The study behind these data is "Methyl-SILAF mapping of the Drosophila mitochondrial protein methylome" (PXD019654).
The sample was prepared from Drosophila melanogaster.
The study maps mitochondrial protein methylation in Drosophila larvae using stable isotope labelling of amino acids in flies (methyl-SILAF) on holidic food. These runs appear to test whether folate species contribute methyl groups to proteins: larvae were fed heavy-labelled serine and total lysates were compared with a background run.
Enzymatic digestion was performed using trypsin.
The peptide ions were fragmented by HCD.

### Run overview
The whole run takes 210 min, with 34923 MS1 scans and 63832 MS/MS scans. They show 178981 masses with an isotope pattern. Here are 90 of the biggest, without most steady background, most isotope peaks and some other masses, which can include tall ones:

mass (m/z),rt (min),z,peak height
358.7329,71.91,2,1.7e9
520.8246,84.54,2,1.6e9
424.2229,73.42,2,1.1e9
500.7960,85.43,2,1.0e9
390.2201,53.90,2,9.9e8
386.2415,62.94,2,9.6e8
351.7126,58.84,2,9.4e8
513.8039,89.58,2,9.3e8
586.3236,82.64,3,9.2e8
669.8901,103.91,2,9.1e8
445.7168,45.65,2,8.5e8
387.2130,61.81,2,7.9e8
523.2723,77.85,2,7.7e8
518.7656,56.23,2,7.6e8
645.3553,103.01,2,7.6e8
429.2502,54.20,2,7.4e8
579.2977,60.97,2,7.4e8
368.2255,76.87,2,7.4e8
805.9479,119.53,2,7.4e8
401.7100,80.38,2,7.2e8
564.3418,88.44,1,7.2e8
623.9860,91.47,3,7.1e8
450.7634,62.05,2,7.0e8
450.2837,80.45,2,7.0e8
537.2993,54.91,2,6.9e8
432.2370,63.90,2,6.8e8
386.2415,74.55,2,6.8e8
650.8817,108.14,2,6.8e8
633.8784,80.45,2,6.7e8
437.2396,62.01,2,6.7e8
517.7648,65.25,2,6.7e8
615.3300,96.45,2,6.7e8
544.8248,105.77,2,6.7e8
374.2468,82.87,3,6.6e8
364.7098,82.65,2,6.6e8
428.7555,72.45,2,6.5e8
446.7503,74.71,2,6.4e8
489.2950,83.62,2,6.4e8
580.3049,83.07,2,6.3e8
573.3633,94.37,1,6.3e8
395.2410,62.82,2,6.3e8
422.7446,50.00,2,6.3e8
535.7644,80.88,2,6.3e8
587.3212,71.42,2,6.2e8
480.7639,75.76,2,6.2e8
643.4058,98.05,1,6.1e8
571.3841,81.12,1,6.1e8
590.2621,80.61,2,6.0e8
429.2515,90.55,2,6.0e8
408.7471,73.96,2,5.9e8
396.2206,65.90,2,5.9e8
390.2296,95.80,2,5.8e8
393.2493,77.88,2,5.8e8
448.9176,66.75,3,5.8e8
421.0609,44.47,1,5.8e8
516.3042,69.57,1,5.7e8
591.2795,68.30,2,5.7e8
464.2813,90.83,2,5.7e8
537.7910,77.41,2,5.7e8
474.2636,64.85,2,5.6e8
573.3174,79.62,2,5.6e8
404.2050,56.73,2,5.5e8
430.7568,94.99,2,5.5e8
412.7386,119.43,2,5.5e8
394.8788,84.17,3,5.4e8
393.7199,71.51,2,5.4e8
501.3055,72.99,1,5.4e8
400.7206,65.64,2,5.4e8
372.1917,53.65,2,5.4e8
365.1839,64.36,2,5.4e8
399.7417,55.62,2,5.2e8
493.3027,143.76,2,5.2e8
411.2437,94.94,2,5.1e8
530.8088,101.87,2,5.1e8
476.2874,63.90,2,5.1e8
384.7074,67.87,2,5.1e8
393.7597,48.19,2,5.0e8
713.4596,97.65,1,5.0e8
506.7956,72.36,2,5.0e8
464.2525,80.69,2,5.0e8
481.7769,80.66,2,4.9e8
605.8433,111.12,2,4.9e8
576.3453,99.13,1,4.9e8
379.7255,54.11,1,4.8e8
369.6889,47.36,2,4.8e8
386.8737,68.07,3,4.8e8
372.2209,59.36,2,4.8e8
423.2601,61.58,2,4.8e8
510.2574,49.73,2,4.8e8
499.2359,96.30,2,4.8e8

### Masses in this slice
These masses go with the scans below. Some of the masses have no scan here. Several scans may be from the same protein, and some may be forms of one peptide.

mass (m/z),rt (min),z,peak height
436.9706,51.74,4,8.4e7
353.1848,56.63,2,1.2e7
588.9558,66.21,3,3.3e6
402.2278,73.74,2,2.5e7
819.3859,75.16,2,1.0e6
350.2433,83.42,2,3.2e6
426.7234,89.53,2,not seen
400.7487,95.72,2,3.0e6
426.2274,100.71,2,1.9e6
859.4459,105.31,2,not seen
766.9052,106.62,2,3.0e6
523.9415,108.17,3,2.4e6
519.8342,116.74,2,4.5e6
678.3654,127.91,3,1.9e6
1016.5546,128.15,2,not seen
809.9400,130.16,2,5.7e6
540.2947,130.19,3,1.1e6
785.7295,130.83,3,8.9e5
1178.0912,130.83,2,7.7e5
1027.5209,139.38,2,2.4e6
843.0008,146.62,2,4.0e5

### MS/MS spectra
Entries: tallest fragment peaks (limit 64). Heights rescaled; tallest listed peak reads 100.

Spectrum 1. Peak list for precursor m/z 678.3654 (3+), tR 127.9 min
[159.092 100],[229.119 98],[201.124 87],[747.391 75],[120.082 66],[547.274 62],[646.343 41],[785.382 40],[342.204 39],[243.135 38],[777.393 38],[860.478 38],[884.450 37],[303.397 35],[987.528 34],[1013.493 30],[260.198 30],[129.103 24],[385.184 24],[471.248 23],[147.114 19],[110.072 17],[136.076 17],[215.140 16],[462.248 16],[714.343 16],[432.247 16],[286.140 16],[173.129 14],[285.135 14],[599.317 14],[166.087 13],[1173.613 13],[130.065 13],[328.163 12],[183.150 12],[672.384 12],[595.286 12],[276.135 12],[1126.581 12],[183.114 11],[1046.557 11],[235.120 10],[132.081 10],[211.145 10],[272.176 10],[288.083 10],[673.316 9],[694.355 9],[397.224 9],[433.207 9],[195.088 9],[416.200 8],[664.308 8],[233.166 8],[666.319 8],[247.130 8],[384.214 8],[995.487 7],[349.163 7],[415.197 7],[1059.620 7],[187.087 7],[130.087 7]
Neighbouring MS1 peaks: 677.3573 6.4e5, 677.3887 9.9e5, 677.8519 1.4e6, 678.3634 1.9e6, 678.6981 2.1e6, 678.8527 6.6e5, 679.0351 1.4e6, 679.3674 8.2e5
Fragment annotation: 110.072 = immonium H; 129.103 = y1-18; 130.087 = y1-17; 147.114 = y1; 159.092 = immonium W; 173.129 = a2; 183.114 = b2-18; 183.150 = LP-28 internal; 201.124 = b2; 211.145 = LP internal; 215.140 = LT internal; 229.119 = DL internal; 235.120 = PH internal; 260.198 = y2; 286.140 = GDL internal; 288.083 = N(deam)GD internal; 349.163 = PHN internal; 397.224 = PLW internal; 432.247 = y4; 462.248 = PHNL internal; 547.274 = y5; 646.343 = y6; 664.308 = b6; 672.384 = PHNLPL internal; 747.391 = y7; 777.393 = b7; 860.478 = y8; 987.528 = b9; 1046.557 = y9; 1173.613 = b10
Best candidate: VTDPHNLPLWLTVN(deam)GDLK (prob. 99%)

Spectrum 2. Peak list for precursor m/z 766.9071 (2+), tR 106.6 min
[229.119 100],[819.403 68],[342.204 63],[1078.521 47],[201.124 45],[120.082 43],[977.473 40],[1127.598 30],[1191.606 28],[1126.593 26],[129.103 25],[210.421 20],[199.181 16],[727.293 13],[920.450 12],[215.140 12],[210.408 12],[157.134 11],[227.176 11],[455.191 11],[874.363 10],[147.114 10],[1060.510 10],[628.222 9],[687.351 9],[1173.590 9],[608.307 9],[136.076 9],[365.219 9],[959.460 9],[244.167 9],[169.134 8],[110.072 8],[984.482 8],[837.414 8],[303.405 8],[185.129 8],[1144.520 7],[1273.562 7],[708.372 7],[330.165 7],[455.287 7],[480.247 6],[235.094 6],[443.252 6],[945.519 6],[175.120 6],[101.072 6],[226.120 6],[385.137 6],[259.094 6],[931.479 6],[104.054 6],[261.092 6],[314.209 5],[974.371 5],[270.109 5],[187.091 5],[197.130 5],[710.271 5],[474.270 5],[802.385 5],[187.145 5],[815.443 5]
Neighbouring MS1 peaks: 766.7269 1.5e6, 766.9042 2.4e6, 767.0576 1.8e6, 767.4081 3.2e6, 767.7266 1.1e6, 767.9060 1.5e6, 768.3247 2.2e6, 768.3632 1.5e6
Fragment annotation: 120.082 = immonium F; 129.103 = y1-18; 147.114 = y1; 187.145 = LT-28 internal; 197.130 = LT-18 internal; 199.181 = LI-28 internal; 201.124 = a2; 215.140 = LT internal; 227.176 = LI internal; 229.119 = b2; 314.209 = a3; 342.204 = b3; 365.219 = y3; 455.191 = PNGAD internal; 455.287 = b4; 480.247 = y4; 608.307 = y6; 819.403 = y8; 920.450 = y9; 959.460 = y10-18; 977.473 = y10; 1060.510 = y11-18; 1078.521 = y11; 1173.590 = y12-18; 1191.606 = y12
Best candidate: DLILTGTPNGADAFK (prob. 99%)

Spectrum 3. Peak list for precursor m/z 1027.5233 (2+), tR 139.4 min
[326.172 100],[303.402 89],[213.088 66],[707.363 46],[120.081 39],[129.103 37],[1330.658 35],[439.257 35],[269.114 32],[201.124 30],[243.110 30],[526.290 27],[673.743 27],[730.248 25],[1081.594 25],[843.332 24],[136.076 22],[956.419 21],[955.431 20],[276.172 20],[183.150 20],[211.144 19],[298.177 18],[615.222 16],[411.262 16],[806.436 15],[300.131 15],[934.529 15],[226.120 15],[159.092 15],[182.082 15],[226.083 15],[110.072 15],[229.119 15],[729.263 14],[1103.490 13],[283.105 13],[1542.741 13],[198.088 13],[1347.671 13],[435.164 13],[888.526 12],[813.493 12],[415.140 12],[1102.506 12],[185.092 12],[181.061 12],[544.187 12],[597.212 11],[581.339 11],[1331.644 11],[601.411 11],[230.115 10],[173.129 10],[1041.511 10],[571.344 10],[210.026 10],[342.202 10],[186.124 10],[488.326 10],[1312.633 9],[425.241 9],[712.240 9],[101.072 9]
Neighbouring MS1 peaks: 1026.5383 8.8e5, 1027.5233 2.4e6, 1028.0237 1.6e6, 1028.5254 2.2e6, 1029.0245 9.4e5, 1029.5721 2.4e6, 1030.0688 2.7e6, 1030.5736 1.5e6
Fragment annotation: 101.072 = a1; 120.081 = immonium F; 136.076 = immonium Y; 182.082 = y1; 226.083 = b2-17; 243.110 = b2; 269.114 = y2; 283.105 = b3-17; 300.131 = b3; 326.172 = PDI internal; 342.202 = DLI internal; 425.241 = VPDI internal; 439.257 = PDII internal; 488.326 = IFKV internal; 526.290 = PDIIS internal; 544.187 = b5-17; 615.222 = b6-17; 707.363 = y6; 729.263 = b7-18; 730.248 = b7-17; 806.436 = y7; 843.332 = b8-17; 934.529 = y8; 955.431 = b9-18; 956.419 = b9-17; 1081.594 = y9; 1102.506 = b10-18; 1103.490 = b10-17; 1330.658 = b12-17; 1347.671 = b12; 1542.741 = b14-17
Best candidate: QNGC(cam)TADLIFKVPDIISY (prob. 90%)

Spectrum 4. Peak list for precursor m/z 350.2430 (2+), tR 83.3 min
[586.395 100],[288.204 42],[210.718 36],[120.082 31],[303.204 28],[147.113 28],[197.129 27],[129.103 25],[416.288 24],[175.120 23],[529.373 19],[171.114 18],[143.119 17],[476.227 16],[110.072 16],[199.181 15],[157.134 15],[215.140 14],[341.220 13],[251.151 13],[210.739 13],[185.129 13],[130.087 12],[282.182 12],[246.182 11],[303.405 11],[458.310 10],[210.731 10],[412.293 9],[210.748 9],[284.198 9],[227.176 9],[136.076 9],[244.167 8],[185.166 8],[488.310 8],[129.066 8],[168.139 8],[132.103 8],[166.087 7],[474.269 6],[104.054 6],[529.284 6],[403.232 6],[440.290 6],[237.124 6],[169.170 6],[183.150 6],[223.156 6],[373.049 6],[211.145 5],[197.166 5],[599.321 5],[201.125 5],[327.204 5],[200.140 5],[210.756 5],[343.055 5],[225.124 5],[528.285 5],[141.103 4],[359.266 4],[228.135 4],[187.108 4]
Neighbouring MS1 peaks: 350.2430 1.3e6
Fragment annotation: 129.103 = y1-18; 130.087 = y1-17; 143.119 = a2; 147.113 = y1; 171.114 = b2; 246.182 = y2; 284.198 = b3; 303.204 = y3; 341.220 = GLIG internal; 416.288 = y4; 529.373 = y5; 586.395 = y6
Best candidate: LGLIGVK (prob. 99%)

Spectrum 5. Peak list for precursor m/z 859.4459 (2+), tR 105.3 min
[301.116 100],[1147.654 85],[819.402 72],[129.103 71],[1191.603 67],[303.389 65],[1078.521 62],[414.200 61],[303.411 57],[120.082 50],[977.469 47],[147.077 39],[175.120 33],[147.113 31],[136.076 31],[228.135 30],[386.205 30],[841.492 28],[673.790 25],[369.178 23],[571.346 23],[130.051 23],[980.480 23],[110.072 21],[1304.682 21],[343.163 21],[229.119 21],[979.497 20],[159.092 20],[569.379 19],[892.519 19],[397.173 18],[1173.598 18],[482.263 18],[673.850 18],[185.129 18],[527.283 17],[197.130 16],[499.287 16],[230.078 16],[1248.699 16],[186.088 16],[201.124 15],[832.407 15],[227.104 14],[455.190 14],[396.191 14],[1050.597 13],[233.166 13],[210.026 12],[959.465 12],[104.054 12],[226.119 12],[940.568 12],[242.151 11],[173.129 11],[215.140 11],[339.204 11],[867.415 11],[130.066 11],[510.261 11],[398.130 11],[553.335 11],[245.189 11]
Relative to scan 2, the neutral mass is about 185.08 Da heavier. Shared peaks include scan 2's y1, y8, y10, y11 and y12. Shifted by that mass: that scan's b2 to 414.200 (b4 here), b3 to 527.283 (b5 here).
Fragment annotation: 120.082 = immonium F; 129.103 = y1-18; 147.113 = y1; 186.088 = b2; 301.116 = b3; 343.163 = NDL internal; 386.205 = a4; 396.191 = b4-18; 397.173 = b4-17; 414.200 = b4; 455.190 = PNGAD internal; 499.287 = a5; 510.261 = b5-17; 527.283 = b5; 819.402 = y8; 959.465 = y10-18; 977.469 = y10; 1078.521 = y11; 1173.598 = y12-18; 1191.603 = y12; 1304.682 = y13
Best candidate: ANDLILTGTPNGADAFK (prob. 99%)

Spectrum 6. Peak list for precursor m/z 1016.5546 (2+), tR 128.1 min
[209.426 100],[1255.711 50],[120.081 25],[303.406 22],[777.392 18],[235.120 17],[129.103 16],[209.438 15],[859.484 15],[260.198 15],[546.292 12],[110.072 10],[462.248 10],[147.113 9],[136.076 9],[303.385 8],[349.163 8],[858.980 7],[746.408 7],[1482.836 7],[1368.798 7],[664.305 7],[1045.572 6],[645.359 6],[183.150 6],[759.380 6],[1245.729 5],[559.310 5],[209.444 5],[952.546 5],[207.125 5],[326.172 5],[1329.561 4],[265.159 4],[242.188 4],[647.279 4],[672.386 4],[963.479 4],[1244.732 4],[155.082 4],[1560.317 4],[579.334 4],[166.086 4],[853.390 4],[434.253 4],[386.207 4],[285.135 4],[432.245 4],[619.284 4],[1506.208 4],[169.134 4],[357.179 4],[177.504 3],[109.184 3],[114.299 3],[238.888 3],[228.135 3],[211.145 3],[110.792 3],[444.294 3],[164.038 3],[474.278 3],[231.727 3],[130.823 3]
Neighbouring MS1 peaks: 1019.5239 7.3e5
Relative to scan 1, this peptide measures about 0.98 Da lighter. Shared peaks include scan 1's b6, b7, y1, y2 and y4. Shifted by that mass: that scan's y5 to 546.292, y6 to 645.359, y7 to 746.408, y8 to 859.484, y9 to 1045.572.
Fragment annotation: 110.072 = immonium H; 129.103 = y1-18; 147.113 = y1; 242.188 = y2-18; 260.198 = y2; 349.163 = PHN internal; 432.245 = y4; 462.248 = PHNL internal; 546.292 = y5; 645.359 = y6; 647.279 = b6-17; 664.305 = b6; 672.386 = PHNLPL internal; 746.408 = y7; 759.380 = b7-18; 777.392 = b7; 858.980 = y15^2; 859.484 = y8; 1045.572 = y9; 1255.711 = y11; 1368.798 = y12; 1482.836 = y13
Best candidate: VTDPHNLPLWLTVNGDLK (prob. 99%)

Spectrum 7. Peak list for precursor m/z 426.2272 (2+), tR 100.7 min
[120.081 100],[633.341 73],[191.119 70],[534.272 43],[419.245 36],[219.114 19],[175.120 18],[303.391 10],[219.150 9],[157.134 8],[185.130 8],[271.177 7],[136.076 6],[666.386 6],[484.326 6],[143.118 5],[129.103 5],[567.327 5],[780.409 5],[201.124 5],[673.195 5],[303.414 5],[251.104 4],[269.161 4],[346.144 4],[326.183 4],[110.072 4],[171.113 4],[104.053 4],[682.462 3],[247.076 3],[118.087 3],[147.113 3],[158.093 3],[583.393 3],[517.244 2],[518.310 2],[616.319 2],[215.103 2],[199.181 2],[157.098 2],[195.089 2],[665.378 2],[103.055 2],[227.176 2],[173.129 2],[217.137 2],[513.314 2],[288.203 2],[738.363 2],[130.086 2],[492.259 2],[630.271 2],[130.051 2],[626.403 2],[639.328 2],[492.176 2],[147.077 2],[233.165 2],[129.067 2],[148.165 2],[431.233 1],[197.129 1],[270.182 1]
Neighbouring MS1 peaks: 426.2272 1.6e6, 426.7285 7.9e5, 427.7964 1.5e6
Fragment annotation: 104.053 = immonium M; 120.081 = immonium F; 158.093 = y1-17; 175.120 = y1; 191.119 = a2; 215.103 = VD internal; 219.114 = b2; 247.076 = DM internal; 271.177 = y2-17; 288.203 = y2; 346.144 = VDM internal; 419.245 = y3; 517.244 = y4-17; 534.272 = y4; 616.319 = y5-17; 633.341 = y5; 780.409 = y6
Best candidate: AFVDMLR (prob. 99%)

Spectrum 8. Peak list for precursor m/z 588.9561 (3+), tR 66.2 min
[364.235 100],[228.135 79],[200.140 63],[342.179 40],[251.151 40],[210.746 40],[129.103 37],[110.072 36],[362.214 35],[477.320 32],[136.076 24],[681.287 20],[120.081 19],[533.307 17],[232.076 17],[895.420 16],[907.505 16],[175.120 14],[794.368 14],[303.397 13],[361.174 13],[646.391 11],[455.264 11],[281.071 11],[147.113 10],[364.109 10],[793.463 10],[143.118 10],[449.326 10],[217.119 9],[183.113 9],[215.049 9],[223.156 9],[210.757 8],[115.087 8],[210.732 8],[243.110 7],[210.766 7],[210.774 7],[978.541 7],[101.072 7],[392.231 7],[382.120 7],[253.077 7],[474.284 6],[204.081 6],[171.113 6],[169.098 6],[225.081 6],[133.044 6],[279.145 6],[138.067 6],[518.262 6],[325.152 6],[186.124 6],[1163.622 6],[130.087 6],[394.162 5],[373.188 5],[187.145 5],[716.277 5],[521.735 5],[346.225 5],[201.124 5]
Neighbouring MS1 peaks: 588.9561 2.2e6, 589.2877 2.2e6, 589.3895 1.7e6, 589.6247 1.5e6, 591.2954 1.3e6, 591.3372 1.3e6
Fragment annotation: 101.072 = immonium Q; 120.081 = immonium F; 129.103 = y1-18; 130.087 = y1-17; 133.044 = immonium C(cam); 147.113 = y1; 204.081 = a2; 232.076 = b2; 533.307 = y5; 646.391 = y6; 716.277 = b6; 793.463 = y7; 907.505 = y8; 978.541 = y9; 1163.622 = y11
Best candidate: AC(cam)QNQNAANFLSNGKK (prob. 90%)

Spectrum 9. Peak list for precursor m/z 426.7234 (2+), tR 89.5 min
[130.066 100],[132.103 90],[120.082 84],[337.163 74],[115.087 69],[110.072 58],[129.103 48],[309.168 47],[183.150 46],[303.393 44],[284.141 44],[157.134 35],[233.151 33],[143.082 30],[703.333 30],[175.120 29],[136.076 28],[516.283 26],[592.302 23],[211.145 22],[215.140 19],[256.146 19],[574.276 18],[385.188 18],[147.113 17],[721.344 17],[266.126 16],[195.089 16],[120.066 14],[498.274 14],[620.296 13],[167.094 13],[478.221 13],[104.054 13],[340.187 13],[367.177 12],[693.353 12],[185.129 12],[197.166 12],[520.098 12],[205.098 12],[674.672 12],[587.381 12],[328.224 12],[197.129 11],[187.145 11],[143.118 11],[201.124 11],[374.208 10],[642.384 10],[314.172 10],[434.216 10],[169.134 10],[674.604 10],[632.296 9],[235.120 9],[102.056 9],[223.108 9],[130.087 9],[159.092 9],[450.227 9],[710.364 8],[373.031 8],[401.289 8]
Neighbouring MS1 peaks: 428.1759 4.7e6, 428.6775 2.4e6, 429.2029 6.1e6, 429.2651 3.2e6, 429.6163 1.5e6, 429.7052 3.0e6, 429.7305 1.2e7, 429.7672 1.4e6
Fragment annotation: 110.072 = immonium H; 115.087 = a2; 132.103 = y1; 143.082 = b2; 159.092 = immonium W; 215.140 = y2-18; 233.151 = y2; 266.126 = AGH internal; 309.168 = a4; 337.163 = b4; 367.177 = PWT-18 internal; 385.188 = PWT internal; 434.216 = b5; 478.221 = GHPW internal; 498.274 = y4-18; 516.283 = y4; 592.302 = a6; 620.296 = b6; 693.353 = a7; 703.333 = b7-18; 710.364 = y6; 721.344 = b7
Best candidate: AAGHPWTL (prob. 95%)

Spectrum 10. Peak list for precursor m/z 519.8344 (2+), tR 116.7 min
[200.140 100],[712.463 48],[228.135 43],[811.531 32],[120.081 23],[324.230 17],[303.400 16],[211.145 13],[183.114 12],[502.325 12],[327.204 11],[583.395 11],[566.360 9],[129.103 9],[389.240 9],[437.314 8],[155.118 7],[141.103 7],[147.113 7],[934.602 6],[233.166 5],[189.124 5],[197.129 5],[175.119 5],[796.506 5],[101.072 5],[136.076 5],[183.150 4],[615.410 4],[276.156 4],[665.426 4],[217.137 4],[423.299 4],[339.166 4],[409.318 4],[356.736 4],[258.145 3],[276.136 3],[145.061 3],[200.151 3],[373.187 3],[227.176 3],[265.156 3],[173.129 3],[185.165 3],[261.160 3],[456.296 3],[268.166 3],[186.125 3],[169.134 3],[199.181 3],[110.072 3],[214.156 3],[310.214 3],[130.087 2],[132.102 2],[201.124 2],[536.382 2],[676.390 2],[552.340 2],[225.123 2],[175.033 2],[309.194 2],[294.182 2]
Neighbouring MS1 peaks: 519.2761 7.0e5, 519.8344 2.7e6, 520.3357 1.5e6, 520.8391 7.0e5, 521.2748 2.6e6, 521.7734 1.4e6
Fragment annotation: 129.103 = y1-18; 130.087 = y1-17; 147.113 = y1; 169.134 = VP-28 internal; 183.150 = PL-28 internal; 197.129 = VP internal; 199.181 = LL-28 internal; 200.140 = a2; 211.145 = PL internal; 227.176 = LL internal; 228.135 = b2; 258.145 = y2-18; 276.156 = y2; 309.194 = b3-18; 310.214 = IVP internal; 324.230 = PLL internal; 327.204 = b3; 356.736 = y6^2; 389.240 = y3; 423.299 = IVPL internal; 437.314 = PLLL internal; 502.325 = y4; 566.360 = PLLLE internal; 615.410 = y5; 712.463 = y6; 811.531 = y7
Best candidate: NIVPLLLEK (prob. 99%)

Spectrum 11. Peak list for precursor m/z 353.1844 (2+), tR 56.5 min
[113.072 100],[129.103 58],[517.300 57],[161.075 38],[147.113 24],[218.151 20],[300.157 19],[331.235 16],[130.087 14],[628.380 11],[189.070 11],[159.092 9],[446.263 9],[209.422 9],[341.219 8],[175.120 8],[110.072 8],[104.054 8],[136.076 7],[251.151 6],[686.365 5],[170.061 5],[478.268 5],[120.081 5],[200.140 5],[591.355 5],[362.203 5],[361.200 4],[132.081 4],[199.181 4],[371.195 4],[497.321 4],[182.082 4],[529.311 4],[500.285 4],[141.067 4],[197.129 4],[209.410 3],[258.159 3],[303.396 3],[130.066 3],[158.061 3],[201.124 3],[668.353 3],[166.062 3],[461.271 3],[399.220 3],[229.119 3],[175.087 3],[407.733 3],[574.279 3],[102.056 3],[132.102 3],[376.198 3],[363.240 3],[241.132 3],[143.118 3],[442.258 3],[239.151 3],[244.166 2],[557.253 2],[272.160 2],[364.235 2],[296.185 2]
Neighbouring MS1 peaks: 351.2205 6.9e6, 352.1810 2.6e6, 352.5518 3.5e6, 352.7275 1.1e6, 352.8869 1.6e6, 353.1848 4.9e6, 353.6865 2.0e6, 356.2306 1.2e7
Fragment annotation: 104.054 = immonium M; 129.103 = y1-18; 130.087 = y1-17; 147.113 = y1; 161.075 = a2; 189.070 = b2; 200.140 = y2-18; 201.124 = y2-17; 218.151 = y2; 300.157 = ADL internal; 331.235 = y3; 371.195 = ADLA internal; 446.263 = y4; 517.300 = y5
Best candidate: GMADLAK (prob. 99%)

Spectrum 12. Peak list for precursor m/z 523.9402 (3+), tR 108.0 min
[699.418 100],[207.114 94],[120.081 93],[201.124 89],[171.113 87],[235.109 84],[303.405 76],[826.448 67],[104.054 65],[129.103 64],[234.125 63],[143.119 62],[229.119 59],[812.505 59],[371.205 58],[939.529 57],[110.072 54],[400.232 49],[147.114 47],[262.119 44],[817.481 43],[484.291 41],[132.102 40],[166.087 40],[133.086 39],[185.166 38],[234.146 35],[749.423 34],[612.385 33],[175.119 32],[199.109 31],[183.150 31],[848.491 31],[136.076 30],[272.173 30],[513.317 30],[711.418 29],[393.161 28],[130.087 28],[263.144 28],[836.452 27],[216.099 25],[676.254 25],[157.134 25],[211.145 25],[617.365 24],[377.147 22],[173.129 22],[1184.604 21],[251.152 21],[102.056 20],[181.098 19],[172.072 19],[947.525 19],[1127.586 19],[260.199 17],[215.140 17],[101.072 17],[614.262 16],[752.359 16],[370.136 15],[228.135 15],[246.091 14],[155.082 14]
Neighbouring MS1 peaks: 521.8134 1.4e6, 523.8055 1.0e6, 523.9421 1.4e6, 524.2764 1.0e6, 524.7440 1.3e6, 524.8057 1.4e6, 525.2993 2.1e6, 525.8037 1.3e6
Fragment annotation: 104.054 = immonium M; 110.072 = immonium H; 129.103 = y1-18; 130.087 = y1-17; 143.119 = a2; 147.114 = y1; 171.113 = b2; 216.099 = TGG internal; 234.146 = y2; 246.091 = GGM internal; 371.205 = y3; 484.291 = y4; 614.262 = b7-17; 711.418 = y6; 826.448 = y7; 939.529 = y8; 1127.586 = y10; 1184.604 = y11
Best candidate: IGNTGGMLDNILHSK (prob. 99%)

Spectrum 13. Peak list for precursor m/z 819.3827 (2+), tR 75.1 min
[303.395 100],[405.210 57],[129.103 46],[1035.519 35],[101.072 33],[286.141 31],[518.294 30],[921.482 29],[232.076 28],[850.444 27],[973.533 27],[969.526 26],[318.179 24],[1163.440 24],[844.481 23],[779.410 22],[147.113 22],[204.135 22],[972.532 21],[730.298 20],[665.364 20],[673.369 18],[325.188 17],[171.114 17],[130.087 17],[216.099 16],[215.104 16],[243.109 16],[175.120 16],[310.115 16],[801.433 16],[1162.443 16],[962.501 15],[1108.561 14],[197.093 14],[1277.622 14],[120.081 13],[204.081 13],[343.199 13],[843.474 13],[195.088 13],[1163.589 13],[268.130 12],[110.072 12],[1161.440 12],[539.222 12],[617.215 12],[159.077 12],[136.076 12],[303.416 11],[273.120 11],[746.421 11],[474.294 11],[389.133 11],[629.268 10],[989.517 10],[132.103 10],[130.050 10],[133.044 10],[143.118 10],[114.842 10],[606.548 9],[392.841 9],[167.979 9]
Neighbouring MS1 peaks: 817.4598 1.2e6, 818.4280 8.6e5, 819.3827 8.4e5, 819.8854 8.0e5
Fragment annotation: 101.072 = immonium Q; 120.081 = immonium F; 129.103 = y1-18; 130.087 = y1-17; 133.044 = immonium C(cam); 147.113 = y1; 204.081 = a2; 204.135 = y2; 232.076 = b2; 318.179 = y3; 405.210 = y4; 518.294 = y5; 665.364 = y6; 779.410 = y7; 850.444 = y8; 921.482 = y9; 1035.519 = y10; 1163.589 = y11; 1277.622 = y12
Best candidate: AC(cam)QNQNAANFLSNGK at M+1 (prob. 99%)

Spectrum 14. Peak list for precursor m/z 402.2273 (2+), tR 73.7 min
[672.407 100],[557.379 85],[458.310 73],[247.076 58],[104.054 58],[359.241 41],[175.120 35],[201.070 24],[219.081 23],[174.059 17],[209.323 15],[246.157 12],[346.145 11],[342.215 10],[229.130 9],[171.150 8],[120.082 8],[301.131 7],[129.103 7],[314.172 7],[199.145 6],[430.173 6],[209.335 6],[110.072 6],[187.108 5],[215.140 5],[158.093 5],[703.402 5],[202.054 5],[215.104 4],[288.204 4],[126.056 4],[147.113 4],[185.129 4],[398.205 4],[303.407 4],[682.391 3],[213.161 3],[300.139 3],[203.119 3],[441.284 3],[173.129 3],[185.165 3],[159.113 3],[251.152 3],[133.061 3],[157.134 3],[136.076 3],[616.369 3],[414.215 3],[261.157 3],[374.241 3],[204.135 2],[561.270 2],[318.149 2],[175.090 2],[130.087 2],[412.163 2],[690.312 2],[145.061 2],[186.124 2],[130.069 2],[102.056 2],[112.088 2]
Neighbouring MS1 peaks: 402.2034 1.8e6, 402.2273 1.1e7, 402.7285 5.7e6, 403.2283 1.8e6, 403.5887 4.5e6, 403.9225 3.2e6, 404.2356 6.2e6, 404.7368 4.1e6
Fragment annotation: 104.054 = immonium M; 112.088 = immonium R-17; 157.134 = LA-28 internal; 158.093 = y1-17; 171.150 = VV-28 internal; 175.120 = y1; 185.129 = LA internal; 185.165 = VL-28 internal; 187.108 = DV-28 internal; 199.145 = VV internal; 213.161 = VL internal; 215.104 = DV internal; 219.081 = a2; 229.130 = y2-17; 246.157 = y2; 247.076 = b2; 314.172 = DVV internal; 318.149 = a3; 342.215 = y3-17; 346.145 = b3; 359.241 = y3; 441.284 = y4-17; 458.310 = y4; 557.379 = y5; 672.407 = y6
Best candidate: MDVVLAR (prob. 99%)

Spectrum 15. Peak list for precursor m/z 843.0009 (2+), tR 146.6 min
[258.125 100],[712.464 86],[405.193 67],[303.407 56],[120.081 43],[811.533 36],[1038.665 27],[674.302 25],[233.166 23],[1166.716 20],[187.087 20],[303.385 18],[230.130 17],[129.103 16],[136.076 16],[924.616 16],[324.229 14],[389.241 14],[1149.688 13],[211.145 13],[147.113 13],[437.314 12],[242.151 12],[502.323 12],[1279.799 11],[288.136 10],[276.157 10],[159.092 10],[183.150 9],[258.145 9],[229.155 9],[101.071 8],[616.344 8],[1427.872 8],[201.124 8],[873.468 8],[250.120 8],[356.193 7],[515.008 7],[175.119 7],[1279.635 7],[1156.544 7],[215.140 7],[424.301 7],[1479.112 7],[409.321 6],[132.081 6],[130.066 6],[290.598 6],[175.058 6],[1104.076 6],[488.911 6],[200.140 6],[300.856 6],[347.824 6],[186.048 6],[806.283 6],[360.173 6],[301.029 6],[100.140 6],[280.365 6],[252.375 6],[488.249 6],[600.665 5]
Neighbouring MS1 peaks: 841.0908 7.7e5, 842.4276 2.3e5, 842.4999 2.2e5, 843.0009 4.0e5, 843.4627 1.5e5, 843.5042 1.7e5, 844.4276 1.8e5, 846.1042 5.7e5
Fragment annotation: 101.071 = immonium Q; 120.081 = immonium F; 129.103 = y1-18; 147.113 = y1; 159.092 = immonium W; 183.150 = PL-28 internal; 211.145 = PL internal; 230.130 = a2; 242.151 = IQ internal; 258.125 = b2; 258.145 = y2-18; 276.157 = y2; 324.229 = PLL internal; 356.193 = IQN internal; 389.241 = y3; 405.193 = b3; 437.314 = PLLL internal; 502.323 = y4; 712.464 = y6; 811.533 = y7; 873.468 = b7; 924.616 = y8; 1038.665 = y9; 1149.688 = y10-17; 1166.716 = y10; 1279.799 = y11
Best candidate: AWFIQNIVPLLLEK at M+1 (prob. 99%)

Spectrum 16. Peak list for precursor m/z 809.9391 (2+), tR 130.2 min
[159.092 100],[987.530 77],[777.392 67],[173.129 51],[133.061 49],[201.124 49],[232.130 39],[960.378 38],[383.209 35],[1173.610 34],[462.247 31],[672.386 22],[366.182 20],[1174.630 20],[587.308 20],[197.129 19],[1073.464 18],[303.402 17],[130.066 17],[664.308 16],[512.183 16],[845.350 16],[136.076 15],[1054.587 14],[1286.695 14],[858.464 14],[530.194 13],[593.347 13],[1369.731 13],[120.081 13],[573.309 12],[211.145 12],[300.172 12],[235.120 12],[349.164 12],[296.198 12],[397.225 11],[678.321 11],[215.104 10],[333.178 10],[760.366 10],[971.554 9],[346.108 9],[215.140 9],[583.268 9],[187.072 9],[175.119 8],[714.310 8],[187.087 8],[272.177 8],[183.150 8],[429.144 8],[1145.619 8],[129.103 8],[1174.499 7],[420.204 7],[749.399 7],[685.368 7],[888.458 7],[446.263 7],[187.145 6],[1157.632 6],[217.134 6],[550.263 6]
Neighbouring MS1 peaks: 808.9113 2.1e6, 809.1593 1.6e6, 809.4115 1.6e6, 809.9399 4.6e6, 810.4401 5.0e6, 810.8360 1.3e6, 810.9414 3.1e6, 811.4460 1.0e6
Against scan 6, this peptide measures about 413.23 Da lighter. The peaks in common include scan 6's b6 and b7. Shifted by that mass: scan 6's y5 to 133.061 (y1 here), y6 to 232.130 (y2 here), y7 to 333.178 (y3 here), y8 to 446.263 (y4 here).
Fragment annotation: 133.061 = y1; 159.092 = immonium W; 173.129 = a2; 183.150 = LP-28 internal; 187.145 = LT-28 internal; 197.129 = LT-18 internal; 201.124 = b2; 211.145 = LP internal; 215.104 = y2-17; 215.140 = LT internal; 232.130 = y2; 235.120 = PH internal; 272.177 = LW-28 internal; 300.172 = LW internal; 333.178 = y3; 349.164 = PHN internal; 397.225 = PLW internal; 446.263 = y4; 462.247 = PHNL internal; 550.263 = b5; 587.308 = b10^2; 664.308 = b6; 672.386 = PHNLPL internal; 685.368 = b12-18^2; 749.399 = a7; 760.366 = b7-17; 777.392 = b7; 987.530 = b9; 1145.619 = a10; 1173.610 = b10; 1286.695 = b11; 1369.731 = b12-18
Best candidate: VTDPHNLPLWLTVN (prob. 99%)

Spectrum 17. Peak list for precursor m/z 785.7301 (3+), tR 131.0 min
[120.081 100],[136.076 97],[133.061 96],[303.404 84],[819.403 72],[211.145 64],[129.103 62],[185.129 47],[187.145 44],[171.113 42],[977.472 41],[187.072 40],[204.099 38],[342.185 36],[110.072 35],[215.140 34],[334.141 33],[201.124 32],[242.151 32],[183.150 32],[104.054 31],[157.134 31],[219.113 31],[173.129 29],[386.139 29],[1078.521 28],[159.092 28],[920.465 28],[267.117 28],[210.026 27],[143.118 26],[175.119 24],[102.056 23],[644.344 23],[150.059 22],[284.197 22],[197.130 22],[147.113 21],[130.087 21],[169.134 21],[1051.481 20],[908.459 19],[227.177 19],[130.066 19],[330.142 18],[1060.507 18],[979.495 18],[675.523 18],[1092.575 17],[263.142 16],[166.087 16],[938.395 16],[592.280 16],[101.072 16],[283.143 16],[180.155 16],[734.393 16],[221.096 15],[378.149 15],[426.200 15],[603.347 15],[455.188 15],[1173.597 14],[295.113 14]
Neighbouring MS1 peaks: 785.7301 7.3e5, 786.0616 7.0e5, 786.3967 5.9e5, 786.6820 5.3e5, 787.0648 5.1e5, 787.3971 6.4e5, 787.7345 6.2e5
Against scan 5, the neutral mass is about 637.29 Da heavier. The peaks in common include that scan's y1, y8, y10 and y11. Moved by the same mass: that scan's b3 to 938.395 (b8 here), b4 to 1051.481 (b9 here).
Fragment annotation: 102.056 = immonium E; 104.054 = immonium M; 120.081 = immonium F; 129.103 = y1-18; 130.087 = y1-17; 136.076 = immonium Y; 147.113 = y1; 267.117 = a2; 295.113 = b2; 334.141 = DAF internal; 378.149 = b3-18; 455.188 = PNGAD internal; 819.403 = y8; 938.395 = b8; 977.472 = y10; 1051.481 = b9; 1060.507 = y11-18; 1078.521 = y11; 1173.597 = y12-18
Best candidate: YMTLEANDLILTGTPNGADAFK (prob. 90%)

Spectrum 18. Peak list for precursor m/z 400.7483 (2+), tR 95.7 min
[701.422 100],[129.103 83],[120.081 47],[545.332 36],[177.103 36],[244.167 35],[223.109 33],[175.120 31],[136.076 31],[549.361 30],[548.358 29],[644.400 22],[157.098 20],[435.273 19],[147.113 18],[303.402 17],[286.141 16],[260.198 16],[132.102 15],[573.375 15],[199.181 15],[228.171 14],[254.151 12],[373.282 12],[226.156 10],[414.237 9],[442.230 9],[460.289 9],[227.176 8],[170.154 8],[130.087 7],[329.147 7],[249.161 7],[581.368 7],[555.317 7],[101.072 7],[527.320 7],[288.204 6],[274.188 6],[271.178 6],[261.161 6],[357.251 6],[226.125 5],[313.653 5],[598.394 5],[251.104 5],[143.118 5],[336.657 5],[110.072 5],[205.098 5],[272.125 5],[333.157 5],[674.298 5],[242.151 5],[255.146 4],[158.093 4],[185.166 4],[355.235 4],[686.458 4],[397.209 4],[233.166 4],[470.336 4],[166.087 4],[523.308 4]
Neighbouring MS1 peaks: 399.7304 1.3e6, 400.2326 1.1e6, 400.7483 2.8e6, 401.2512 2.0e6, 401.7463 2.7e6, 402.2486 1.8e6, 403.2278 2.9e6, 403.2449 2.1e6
Fragment annotation: 129.103 = a2; 130.087 = y1-17; 147.113 = y1; 157.098 = b2; 228.171 = a3; 260.198 = y2; 272.125 = VGD internal; 286.141 = GDL internal; 329.147 = GVGD internal; 373.282 = y3; 527.320 = y5-18; 545.332 = y5; 644.400 = y6; 701.422 = y7
Best candidate: VGVGDLLK (prob. 99%)

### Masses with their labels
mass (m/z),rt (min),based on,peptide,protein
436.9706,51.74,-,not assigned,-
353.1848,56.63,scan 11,GMADLAK,oxaloacetate tautomerase (Q1EC44)
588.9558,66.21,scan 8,AC(cam)QNQNAANFLSNGKK,oxaloacetate tautomerase (Q1EC44)
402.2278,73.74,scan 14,MDVVLAR,oxaloacetate tautomerase (Q1EC44)
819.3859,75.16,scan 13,AC(cam)QNQNAANFLSNGK at M+1,oxaloacetate tautomerase (Q1EC44)
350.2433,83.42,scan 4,LGLIGVK,ATP-citrate synthase (Q6AWP8)
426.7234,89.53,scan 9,AAGHPWTL,oxaloacetate tautomerase (Q1EC44)
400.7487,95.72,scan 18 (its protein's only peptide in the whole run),VGVGDLLK,alpha-Est1 (rests on one peptide)
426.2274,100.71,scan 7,AFVDMLR,ATP-citrate synthase (Q6AWP8)
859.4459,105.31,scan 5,ANDLILTGTPNGADAFK,oxaloacetate tautomerase (Q1EC44)
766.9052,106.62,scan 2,DLILTGTPNGADAFK,oxaloacetate tautomerase (Q1EC44)
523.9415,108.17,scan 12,IGNTGGMLDNILHSK,ATP-citrate synthase (Q6AWP8)
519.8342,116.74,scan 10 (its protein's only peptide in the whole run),NIVPLLLEK,Ppt1 (rests on one peptide)
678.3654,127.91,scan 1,VTDPHNLPLWLTVN(deam)GDLK,oxaloacetate tautomerase (Q1EC44)
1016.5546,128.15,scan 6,VTDPHNLPLWLTVNGDLK,oxaloacetate tautomerase (Q1EC44)
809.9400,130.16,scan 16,VTDPHNLPLWLTVN,oxaloacetate tautomerase (Q1EC44)
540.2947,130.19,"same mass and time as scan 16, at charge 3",VTDPHNLPLWLTVN,oxaloacetate tautomerase (Q1EC44)
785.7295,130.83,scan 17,YMTLEANDLILTGTPNGADAFK,oxaloacetate tautomerase (Q1EC44)
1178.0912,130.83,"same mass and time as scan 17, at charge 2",YMTLEANDLILTGTPNGADAFK,oxaloacetate tautomerase (Q1EC44)
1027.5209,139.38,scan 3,QNGC(cam)TADLIFKVPDIISY,oxaloacetate tautomerase (Q1EC44)
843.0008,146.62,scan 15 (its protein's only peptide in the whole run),AWFIQNIVPLLLEK at M+1,Ppt1 (rests on one peptide)

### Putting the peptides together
- Scans 1, 2, 3, 5, 6, 8, 9, 11, 13, 14, 16 and 17: 11 peptides of oxaloacetate tautomerase (Q1EC44). These scans cover residues 18-33, 42-48, 128-135, 154-189, 193-214 and 222-228 of its 236 residues.
- Scans 4, 7 and 12: 3 peptides of ATP-citrate synthase (Q6AWP8). These scans cover residues 69-75, 648-662 and 1044-1050 of its 1112 residues.
- Scans 10 and 15: 2 peptides of Palmitoyl-protein thioesterase 1 (Ppt1, Q9W3C7). These scans cover residues 301-314 of its 314 residues.